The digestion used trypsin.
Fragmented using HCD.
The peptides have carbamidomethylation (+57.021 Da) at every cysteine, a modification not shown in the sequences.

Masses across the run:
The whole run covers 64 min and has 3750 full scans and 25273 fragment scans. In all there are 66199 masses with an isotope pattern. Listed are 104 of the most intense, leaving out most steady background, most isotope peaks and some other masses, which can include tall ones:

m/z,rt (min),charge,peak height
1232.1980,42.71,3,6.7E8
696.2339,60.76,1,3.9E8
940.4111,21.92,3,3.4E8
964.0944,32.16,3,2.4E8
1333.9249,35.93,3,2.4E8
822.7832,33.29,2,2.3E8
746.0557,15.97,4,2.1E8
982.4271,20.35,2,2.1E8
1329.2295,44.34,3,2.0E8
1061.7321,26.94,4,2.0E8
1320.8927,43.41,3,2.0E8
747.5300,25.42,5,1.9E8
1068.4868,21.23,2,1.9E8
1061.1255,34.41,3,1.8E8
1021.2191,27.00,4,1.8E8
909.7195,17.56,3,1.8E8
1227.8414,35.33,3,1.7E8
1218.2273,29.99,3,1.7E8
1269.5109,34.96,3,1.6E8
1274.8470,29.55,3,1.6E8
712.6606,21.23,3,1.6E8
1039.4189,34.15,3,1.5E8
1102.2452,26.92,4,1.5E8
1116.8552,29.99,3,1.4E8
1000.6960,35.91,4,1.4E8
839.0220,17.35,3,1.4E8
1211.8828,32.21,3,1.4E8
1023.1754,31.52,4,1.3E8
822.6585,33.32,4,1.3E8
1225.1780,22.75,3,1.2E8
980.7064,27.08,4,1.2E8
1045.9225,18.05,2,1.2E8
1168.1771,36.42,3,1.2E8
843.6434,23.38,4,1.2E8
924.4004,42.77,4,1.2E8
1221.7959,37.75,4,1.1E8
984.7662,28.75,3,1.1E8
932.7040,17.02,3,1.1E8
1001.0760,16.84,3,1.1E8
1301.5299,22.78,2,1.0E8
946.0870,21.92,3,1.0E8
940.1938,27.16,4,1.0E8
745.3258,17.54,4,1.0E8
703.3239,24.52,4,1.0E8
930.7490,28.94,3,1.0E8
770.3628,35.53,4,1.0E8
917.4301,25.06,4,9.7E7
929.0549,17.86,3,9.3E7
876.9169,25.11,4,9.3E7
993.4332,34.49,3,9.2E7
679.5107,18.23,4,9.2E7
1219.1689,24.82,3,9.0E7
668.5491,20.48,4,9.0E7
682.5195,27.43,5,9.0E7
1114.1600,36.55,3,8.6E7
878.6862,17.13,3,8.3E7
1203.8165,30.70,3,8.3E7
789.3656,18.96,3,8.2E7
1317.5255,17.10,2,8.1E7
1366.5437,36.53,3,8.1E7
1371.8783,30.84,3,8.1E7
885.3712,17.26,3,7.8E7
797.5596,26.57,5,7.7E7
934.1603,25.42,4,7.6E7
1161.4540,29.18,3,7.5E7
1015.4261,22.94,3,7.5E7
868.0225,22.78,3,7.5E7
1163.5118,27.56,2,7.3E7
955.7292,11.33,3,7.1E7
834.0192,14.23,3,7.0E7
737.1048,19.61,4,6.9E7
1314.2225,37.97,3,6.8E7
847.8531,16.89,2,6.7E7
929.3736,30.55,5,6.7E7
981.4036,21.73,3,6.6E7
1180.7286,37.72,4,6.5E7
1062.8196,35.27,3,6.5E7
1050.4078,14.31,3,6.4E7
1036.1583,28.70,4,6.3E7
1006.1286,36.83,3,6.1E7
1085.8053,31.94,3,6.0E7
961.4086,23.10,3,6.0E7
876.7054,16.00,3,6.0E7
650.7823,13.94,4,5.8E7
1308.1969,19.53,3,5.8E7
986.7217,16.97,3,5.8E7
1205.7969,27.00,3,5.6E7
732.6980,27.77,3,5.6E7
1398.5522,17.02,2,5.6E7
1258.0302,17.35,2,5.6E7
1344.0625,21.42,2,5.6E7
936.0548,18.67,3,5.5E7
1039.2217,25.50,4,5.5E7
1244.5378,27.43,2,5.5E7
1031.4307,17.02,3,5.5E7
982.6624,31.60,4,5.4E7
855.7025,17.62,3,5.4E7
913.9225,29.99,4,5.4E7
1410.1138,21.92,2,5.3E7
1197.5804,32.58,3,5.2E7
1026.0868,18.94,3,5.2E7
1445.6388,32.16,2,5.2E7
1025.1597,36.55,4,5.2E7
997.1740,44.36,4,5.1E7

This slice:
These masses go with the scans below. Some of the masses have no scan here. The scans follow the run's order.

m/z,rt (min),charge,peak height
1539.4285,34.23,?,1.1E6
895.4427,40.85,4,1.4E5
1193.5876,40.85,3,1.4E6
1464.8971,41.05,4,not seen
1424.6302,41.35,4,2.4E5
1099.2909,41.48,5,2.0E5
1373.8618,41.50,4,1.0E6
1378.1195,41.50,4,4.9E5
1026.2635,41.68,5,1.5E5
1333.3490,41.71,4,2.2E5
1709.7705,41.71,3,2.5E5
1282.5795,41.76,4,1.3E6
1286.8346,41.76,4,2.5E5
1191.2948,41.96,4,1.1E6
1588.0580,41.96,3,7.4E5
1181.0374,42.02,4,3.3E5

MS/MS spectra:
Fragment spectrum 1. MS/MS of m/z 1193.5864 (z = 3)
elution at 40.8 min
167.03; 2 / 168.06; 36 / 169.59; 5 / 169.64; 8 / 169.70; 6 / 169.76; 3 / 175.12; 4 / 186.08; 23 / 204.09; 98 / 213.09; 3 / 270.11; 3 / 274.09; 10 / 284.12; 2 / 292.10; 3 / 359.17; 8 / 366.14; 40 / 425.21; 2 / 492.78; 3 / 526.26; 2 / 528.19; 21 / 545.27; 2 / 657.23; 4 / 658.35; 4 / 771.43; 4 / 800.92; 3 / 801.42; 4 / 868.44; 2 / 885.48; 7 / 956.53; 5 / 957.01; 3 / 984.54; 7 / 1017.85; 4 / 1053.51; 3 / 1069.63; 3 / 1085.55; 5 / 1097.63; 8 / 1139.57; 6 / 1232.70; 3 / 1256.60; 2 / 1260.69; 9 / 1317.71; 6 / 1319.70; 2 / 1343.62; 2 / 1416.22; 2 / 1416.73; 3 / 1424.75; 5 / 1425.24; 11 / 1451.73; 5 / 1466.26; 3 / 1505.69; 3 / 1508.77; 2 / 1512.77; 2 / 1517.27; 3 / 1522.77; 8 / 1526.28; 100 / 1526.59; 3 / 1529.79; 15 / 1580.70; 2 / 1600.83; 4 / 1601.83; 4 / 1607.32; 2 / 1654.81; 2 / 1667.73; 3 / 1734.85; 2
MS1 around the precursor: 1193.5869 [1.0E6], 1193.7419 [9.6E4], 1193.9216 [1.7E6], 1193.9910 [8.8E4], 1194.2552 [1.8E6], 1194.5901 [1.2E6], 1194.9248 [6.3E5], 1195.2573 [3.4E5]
Assigned peaks: 175.12 y1; 425.21 y3; 526.26 y4; 1319.70 y12; 359.17 b3; 545.27 b5; 658.35 b6; 771.43 b7; 885.48 b8; 984.54 b9; 492.78 b9++; 1097.63 b10; 1260.69 b11; 1317.71 b12; 1529.79 b14; 1600.83 b15; 800.92 b15++; 868.44 b8-NH3; 1512.77 b14-NH3; 1069.63 a10; 1232.70 a11; 168.06 oxonium HexNAc-2H2O; 186.08 oxonium HexNAc-H2O; 204.09 oxonium HexNAc; 366.14 oxonium HexHexNAc; 528.19 oxonium Hex2HexNAc; 1017.85 Y1+++; 1085.55 Y2+++; 1139.57 Y3+++; 1424.75 Y0++; 1526.28 Y1++; 213.09 internal PD; 270.11 internal GPD; 284.12 internal PDA; 801.42 b15++ isotope; 1425.24 Y0++ isotope; 1601.83 b15 isotope
Suggested sequence: RSDSVILNVLYGPDAPTISPLNTSYR, glycosylated (about 730 Da of glycan, composition uncertain), 90%

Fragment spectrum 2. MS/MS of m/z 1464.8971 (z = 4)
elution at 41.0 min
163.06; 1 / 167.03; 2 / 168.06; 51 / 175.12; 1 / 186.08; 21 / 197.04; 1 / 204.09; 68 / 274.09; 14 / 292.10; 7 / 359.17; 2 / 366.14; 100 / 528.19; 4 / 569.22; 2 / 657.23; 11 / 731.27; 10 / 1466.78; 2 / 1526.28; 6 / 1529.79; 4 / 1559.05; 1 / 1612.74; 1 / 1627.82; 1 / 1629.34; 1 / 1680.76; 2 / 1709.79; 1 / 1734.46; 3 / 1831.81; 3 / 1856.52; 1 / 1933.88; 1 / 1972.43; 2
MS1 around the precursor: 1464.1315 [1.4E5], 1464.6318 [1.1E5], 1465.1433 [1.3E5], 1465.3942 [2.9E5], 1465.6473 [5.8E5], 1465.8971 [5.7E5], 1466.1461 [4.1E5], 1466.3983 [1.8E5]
Assigned peaks: -
Suggested sequence: no confident match

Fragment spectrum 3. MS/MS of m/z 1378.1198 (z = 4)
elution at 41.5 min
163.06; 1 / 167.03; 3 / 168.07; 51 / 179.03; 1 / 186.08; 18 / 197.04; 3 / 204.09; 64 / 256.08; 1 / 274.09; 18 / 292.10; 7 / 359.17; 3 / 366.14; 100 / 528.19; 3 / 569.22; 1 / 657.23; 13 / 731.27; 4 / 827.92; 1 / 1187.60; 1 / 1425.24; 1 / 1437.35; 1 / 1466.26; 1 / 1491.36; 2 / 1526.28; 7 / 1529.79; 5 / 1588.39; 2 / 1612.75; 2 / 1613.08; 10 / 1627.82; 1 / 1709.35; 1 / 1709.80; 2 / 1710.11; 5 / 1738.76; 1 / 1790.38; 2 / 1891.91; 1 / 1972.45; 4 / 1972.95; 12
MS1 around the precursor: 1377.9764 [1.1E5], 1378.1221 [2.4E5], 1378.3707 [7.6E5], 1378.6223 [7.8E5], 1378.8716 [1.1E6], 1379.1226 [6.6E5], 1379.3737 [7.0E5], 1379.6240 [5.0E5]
Assigned peaks: -
Suggested sequence: unknown

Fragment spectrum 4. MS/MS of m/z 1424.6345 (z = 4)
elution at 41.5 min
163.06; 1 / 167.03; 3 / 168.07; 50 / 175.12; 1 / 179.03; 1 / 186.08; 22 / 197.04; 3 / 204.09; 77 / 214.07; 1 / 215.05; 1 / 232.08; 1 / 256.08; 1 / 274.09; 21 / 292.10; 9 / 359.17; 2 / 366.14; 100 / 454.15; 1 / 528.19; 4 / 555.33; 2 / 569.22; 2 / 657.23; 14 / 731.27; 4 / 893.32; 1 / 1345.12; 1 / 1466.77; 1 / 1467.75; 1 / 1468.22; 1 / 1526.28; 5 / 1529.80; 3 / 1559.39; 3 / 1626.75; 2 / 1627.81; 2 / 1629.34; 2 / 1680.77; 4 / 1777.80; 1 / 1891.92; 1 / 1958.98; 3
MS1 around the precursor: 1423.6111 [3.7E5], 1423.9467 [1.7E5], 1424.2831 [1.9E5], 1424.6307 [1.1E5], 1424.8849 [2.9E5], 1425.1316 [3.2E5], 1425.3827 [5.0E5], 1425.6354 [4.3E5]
Assigned peaks: -
Suggested sequence: no confident match

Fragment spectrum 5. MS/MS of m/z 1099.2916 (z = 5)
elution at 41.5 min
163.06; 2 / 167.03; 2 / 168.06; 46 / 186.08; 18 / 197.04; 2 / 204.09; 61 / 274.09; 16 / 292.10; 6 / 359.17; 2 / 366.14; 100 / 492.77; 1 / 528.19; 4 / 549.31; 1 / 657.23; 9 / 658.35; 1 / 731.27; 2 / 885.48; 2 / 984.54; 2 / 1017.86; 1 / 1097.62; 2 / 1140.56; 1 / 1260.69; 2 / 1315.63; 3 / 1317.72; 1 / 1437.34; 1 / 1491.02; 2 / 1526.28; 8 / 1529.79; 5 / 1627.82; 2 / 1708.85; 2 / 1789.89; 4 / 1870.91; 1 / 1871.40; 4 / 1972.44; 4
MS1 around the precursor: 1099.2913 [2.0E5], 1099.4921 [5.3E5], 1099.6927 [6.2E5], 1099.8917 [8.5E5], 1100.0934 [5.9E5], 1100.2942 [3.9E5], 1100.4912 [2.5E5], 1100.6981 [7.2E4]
Assigned peaks: 359.17 b3; 658.35 b6; 885.48 b8; 984.54 b9; 492.77 b9++; 1097.62 b10; 549.31 b10++; 1260.69 b11; 1317.72 b12; 1529.79 b14; 168.06 oxonium HexNAc-2H2O; 186.08 oxonium HexNAc-H2O; 204.09 oxonium HexNAc; 274.09 oxonium NeuAc-H2O; 292.10 oxonium NeuAc; 366.14 oxonium HexHexNAc; 528.19 oxonium Hex2HexNAc; 657.23 oxonium HexHexNAcNeuAc; 1017.86 Y1+++; 1526.28 Y1++; 1627.82 Y2++; 1708.85 Y3++; 1789.89 Y4++; 1870.91 Y5++; 1871.40 Y5++ isotope
Suggested sequence: RSDSVILNVLYGPDAPTISPLN[Glycan:HexNAc6Hex7NeuAc1]TSYR, 90%

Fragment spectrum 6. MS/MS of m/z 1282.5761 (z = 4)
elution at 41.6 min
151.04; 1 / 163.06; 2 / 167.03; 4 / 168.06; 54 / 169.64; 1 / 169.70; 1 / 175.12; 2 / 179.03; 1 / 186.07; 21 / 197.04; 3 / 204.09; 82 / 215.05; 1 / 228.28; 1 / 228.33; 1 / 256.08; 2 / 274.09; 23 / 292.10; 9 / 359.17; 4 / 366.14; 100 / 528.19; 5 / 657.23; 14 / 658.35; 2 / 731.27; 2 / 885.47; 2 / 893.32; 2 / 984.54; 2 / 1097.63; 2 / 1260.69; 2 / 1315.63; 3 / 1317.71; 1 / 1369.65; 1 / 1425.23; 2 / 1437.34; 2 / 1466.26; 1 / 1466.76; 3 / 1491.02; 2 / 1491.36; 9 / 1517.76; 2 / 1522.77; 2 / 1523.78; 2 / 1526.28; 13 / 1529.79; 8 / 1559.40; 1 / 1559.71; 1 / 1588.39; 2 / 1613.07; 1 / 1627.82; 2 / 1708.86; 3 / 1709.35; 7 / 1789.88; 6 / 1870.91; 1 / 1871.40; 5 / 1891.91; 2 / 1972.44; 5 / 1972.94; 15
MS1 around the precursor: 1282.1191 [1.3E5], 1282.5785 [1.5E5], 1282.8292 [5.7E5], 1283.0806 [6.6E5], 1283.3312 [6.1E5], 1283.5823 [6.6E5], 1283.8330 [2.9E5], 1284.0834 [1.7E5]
Assigned peaks: 175.12 y1; 359.17 b3; 658.35 b6; 885.47 b8; 984.54 b9; 1097.63 b10; 1260.69 b11; 1317.71 b12; 1529.79 b14; 168.06 oxonium HexNAc-2H2O; 186.07 oxonium HexNAc-H2O; 204.09 oxonium HexNAc; 274.09 oxonium NeuAc-H2O; 292.10 oxonium NeuAc; 366.14 oxonium HexHexNAc; 528.19 oxonium Hex2HexNAc; 657.23 oxonium HexHexNAcNeuAc; 1526.28 Y1++; 1627.82 Y2++; 1789.88 Y4++; 1870.91 Y5++; 1871.40 Y5++ isotope
Suggested sequence: RSDSVILNVLYGPDAPTISPLN[Glycan:HexNAc5Hex6NeuAc1]TSYR, 90%

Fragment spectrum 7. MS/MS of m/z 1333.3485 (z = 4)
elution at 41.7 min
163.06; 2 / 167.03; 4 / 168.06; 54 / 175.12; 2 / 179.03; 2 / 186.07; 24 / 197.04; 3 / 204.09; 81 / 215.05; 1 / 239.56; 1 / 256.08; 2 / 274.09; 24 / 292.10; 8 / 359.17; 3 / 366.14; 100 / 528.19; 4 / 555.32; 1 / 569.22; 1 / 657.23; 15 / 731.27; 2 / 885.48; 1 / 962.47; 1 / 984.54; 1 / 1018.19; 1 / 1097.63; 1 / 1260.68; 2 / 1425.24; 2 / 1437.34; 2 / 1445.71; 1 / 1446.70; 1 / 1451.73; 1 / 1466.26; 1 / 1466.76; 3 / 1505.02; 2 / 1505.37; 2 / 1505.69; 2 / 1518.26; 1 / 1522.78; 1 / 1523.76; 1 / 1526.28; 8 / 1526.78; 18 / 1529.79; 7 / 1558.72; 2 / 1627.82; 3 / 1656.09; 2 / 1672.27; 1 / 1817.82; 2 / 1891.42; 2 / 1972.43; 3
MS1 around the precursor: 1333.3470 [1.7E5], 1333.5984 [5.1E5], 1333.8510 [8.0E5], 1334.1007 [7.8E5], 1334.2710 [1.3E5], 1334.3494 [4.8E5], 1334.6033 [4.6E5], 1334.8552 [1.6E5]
Assigned peaks: 175.12 y1; 359.17 b3; 885.48 b8; 984.54 b9; 1097.63 b10; 1260.68 b11; 1529.79 b14; 168.06 oxonium HexNAc-2H2O; 186.07 oxonium HexNAc-H2O; 204.09 oxonium HexNAc; 274.09 oxonium NeuAc-H2O; 292.10 oxonium NeuAc; 366.14 oxonium HexHexNAc; 528.19 oxonium Hex2HexNAc; 657.23 oxonium HexHexNAcNeuAc; 1526.28 Y1++; 1627.82 Y2++; 1526.78 Y1++ isotope
Suggested sequence: RSDSVILNVLYGPDAPTISPLN[Glycan:HexNAc6Hex6NeuAc1]TSYR, 90%

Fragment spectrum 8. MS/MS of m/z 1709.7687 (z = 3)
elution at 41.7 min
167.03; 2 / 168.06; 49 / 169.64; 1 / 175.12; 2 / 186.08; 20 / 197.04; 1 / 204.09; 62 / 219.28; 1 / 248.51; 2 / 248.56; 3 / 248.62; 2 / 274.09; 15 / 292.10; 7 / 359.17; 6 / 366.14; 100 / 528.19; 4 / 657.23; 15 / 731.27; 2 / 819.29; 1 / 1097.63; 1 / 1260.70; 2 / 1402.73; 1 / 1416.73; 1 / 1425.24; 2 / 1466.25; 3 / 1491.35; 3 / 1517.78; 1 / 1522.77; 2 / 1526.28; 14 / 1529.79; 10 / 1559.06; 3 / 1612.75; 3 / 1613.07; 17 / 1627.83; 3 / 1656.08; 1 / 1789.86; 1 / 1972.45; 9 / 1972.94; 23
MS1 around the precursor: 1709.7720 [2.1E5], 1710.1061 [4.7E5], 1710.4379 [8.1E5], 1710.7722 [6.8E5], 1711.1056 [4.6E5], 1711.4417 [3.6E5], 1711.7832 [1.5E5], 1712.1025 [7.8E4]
Assigned peaks: 175.12 y1; 359.17 b3; 1097.63 b10; 1260.70 b11; 1529.79 b14; 168.06 oxonium HexNAc-2H2O; 186.08 oxonium HexNAc-H2O; 204.09 oxonium HexNAc; 274.09 oxonium NeuAc-H2O; 292.10 oxonium NeuAc; 366.14 oxonium HexHexNAc; 528.19 oxonium Hex2HexNAc; 657.23 oxonium HexHexNAcNeuAc; 1526.28 Y1++; 1627.83 Y2++; 1789.86 Y4++
Suggested sequence: RSDSVILNVLYGPDAPTISPLN[Glycan:HexNAc5Hex6NeuAc1]TSYR, 90%

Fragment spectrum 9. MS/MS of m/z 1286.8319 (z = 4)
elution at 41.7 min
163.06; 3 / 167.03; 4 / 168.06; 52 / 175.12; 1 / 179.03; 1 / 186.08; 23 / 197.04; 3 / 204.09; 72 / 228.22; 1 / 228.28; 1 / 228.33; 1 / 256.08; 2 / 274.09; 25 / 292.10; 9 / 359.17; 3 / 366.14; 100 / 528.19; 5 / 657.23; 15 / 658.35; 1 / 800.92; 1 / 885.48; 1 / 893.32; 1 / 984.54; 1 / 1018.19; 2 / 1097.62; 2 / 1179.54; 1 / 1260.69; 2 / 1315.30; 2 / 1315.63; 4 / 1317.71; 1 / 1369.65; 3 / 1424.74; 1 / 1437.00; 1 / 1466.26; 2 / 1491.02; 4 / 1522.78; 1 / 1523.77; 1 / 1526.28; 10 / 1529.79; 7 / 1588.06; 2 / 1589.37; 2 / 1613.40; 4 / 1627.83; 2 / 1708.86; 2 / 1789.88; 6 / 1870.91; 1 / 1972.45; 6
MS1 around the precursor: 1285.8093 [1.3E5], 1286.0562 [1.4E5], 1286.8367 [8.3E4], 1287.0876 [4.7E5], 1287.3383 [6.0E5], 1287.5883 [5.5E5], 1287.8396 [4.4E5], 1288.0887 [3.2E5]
Assigned peaks: 175.12 y1; 359.17 b3; 658.35 b6; 885.48 b8; 984.54 b9; 1097.62 b10; 1260.69 b11; 1317.71 b12; 1529.79 b14; 800.92 b15++; 168.06 oxonium HexNAc-2H2O; 186.08 oxonium HexNAc-H2O; 204.09 oxonium HexNAc; 366.14 oxonium HexHexNAc; 528.19 oxonium Hex2HexNAc; 1424.74 Y0++; 1526.28 Y1++; 1627.83 Y2++; 1708.86 Y3++; 1789.88 Y4++; 1870.91 Y5++
Suggested sequence: RSDSVILNVLYGPDAPTISPLNTSYR with an N-glycan of about 2296 Da, composition not settled, 90%

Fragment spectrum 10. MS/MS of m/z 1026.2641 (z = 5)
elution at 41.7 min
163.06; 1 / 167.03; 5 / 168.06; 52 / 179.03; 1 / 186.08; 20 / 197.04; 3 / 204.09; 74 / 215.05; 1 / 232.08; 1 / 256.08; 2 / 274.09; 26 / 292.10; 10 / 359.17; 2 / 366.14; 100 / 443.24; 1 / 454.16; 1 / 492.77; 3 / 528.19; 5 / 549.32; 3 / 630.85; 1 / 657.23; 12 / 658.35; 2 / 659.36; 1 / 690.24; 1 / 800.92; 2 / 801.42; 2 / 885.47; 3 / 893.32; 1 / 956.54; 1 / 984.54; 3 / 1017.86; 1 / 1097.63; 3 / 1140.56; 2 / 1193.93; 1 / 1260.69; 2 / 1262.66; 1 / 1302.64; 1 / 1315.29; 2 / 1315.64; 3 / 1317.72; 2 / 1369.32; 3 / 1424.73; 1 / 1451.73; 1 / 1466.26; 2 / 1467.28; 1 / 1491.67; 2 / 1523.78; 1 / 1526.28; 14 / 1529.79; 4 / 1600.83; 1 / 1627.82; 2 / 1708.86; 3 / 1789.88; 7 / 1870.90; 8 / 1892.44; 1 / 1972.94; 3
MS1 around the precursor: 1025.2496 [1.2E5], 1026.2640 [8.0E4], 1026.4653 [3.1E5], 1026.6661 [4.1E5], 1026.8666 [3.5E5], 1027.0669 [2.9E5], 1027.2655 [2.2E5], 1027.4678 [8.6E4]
Assigned peaks: 359.17 b3; 658.35 b6; 885.47 b8; 443.24 b8++; 984.54 b9; 492.77 b9++; 1097.63 b10; 549.32 b10++; 1260.69 b11; 630.85 b11++; 1317.72 b12; 659.36 b12++; 1529.79 b14; 1600.83 b15; 800.92 b15++; 168.06 oxonium HexNAc-2H2O; 186.08 oxonium HexNAc-H2O; 204.09 oxonium HexNAc; 274.09 oxonium NeuAc-H2O; 292.10 oxonium NeuAc; 366.14 oxonium HexHexNAc; 528.19 oxonium Hex2HexNAc; 657.23 oxonium HexHexNAcNeuAc; 1017.86 Y1+++; 1424.73 Y0++; 1526.28 Y1++; 1627.82 Y2++; 1789.88 Y4++; 1870.90 Y5++; 801.42 b15++ isotope
Suggested sequence: RSDSVILNVLYGPDAPTISPLN[Glycan:HexNAc5Hex6NeuAc1]TSYR, 90%

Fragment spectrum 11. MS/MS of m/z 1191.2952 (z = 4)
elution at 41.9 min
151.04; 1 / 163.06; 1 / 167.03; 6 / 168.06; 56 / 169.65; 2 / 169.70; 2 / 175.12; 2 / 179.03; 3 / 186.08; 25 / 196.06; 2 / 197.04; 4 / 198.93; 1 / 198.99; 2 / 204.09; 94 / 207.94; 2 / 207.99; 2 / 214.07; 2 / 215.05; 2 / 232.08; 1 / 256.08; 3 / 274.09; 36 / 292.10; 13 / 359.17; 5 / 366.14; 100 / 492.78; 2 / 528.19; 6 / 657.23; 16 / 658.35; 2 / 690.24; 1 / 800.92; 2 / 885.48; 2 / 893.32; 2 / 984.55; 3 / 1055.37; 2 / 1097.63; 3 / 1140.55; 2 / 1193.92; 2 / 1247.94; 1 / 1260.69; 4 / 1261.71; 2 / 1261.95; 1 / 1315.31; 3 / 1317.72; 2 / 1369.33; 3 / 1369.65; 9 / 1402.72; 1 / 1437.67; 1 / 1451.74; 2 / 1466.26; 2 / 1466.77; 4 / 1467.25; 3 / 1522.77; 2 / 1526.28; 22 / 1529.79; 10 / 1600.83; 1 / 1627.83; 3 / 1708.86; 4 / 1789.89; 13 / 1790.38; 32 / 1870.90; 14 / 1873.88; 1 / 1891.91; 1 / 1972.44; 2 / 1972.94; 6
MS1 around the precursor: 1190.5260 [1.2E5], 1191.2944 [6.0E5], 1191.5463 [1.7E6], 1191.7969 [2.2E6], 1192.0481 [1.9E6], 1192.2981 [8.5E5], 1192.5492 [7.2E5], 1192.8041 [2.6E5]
Assigned peaks: 175.12 y1; 359.17 b3; 658.35 b6; 885.48 b8; 984.55 b9; 492.78 b9++; 1097.63 b10; 1260.69 b11; 1317.72 b12; 1529.79 b14; 1600.83 b15; 800.92 b15++; 168.06 oxonium HexNAc-2H2O; 186.08 oxonium HexNAc-H2O; 204.09 oxonium HexNAc; 274.09 oxonium NeuAc-H2O; 292.10 oxonium NeuAc; 366.14 oxonium HexHexNAc; 528.19 oxonium Hex2HexNAc; 657.23 oxonium HexHexNAcNeuAc; 1526.28 Y1++; 1627.83 Y2++; 1708.86 Y3++; 1789.89 Y4++; 1870.90 Y5++; 1790.38 Y4++ isotope
Suggested sequence: RSDSVILNVLYGPDAPTISPLN[Glycan:HexNAc4Hex5NeuAc1]TSYR, 90%

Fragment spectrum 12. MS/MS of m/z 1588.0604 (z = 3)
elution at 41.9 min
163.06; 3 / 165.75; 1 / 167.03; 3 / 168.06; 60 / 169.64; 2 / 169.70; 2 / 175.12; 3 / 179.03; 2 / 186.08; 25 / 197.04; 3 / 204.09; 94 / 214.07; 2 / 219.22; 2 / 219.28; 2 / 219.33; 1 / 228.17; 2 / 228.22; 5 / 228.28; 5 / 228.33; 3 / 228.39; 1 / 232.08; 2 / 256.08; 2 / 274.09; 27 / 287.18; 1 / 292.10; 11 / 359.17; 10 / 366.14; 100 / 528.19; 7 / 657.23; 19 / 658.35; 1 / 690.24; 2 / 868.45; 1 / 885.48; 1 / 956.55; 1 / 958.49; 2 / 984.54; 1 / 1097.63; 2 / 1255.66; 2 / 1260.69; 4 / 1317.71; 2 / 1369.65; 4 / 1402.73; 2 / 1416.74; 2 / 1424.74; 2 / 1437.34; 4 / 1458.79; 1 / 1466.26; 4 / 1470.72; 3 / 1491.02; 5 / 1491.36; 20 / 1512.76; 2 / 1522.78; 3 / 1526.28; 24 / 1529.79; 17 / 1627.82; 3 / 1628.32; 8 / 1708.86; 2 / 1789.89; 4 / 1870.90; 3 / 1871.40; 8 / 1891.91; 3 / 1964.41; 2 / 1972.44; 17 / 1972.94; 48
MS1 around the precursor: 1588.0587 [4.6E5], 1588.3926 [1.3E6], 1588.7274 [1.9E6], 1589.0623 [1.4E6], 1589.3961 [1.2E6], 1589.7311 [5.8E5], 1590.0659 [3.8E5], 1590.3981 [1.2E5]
Assigned peaks: 175.12 y1; 359.17 b3; 658.35 b6; 885.48 b8; 984.54 b9; 1097.63 b10; 1260.69 b11; 1317.71 b12; 1529.79 b14; 868.45 b8-NH3; 1512.76 b14-NH3; 956.55 a9; 168.06 oxonium HexNAc-2H2O; 186.08 oxonium HexNAc-H2O; 204.09 oxonium HexNAc; 274.09 oxonium NeuAc-H2O; 292.10 oxonium NeuAc; 366.14 oxonium HexHexNAc; 528.19 oxonium Hex2HexNAc; 657.23 oxonium HexHexNAcNeuAc; 1424.74 Y0++; 1526.28 Y1++; 1627.82 Y2++; 1870.90 Y5++; 1628.32 Y2++ isotope; 1871.40 Y5++ isotope
Suggested sequence: RSDSVILNVLYGPDAPTISPLN[Glycan:HexNAc4Hex5NeuAc1]TSYR, 90%

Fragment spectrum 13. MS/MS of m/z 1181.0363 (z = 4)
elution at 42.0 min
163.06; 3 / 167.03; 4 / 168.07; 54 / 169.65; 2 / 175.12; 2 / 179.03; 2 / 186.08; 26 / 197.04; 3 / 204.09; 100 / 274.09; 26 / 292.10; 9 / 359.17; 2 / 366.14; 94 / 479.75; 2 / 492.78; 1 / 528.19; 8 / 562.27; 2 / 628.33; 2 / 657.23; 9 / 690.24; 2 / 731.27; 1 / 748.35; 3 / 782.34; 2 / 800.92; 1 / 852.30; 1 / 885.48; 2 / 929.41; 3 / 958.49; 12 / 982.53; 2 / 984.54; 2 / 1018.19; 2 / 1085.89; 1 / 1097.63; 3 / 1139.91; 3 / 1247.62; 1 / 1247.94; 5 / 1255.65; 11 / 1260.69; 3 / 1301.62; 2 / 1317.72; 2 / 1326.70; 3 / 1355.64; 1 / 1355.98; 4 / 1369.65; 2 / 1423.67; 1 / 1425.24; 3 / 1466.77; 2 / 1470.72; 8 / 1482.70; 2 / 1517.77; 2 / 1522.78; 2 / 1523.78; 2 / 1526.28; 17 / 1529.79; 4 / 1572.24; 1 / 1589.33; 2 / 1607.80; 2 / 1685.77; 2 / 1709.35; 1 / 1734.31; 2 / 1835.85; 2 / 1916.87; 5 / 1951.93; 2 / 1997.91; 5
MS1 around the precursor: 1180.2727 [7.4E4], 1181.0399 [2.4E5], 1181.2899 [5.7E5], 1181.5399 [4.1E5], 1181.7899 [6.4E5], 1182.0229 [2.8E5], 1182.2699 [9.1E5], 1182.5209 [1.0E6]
Assigned peaks: -
Suggested sequence: unknown

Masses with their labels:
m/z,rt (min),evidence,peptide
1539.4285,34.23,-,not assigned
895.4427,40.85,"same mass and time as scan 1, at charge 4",RSDSVILNVLYGPDAPTISPLNTSYR plus an N-glycan near 730 Da; its composition is open
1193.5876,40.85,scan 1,RSDSVILNVLYGPDAPTISPLNTSYR plus an N-glycan near 730 Da; its composition is open
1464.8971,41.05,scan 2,not assigned
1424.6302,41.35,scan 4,not assigned
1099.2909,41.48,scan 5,RSDSVILNVLYGPDAPTISPLN[Glycan:HexNAc6Hex7NeuAc1]TSYR
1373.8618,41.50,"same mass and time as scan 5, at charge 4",RSDSVILNVLYGPDAPTISPLN[Glycan:HexNAc6Hex7NeuAc1]TSYR
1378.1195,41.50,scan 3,not assigned
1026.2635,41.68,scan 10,RSDSVILNVLYGPDAPTISPLN[Glycan:HexNAc5Hex6NeuAc1]TSYR
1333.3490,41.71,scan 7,RSDSVILNVLYGPDAPTISPLN[Glycan:HexNAc6Hex6NeuAc1]TSYR
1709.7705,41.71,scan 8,RSDSVILNVLYGPDAPTISPLN[Glycan:HexNAc5Hex6NeuAc1]TSYR
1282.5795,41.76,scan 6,RSDSVILNVLYGPDAPTISPLN[Glycan:HexNAc5Hex6NeuAc1]TSYR
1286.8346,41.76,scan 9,"RSDSVILNVLYGPDAPTISPLNTSYR with an N-glycan of about 2296 Da, composition not settled"
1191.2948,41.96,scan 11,RSDSVILNVLYGPDAPTISPLN[Glycan:HexNAc4Hex5NeuAc1]TSYR
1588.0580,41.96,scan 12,RSDSVILNVLYGPDAPTISPLN[Glycan:HexNAc4Hex5NeuAc1]TSYR
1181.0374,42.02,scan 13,not assigned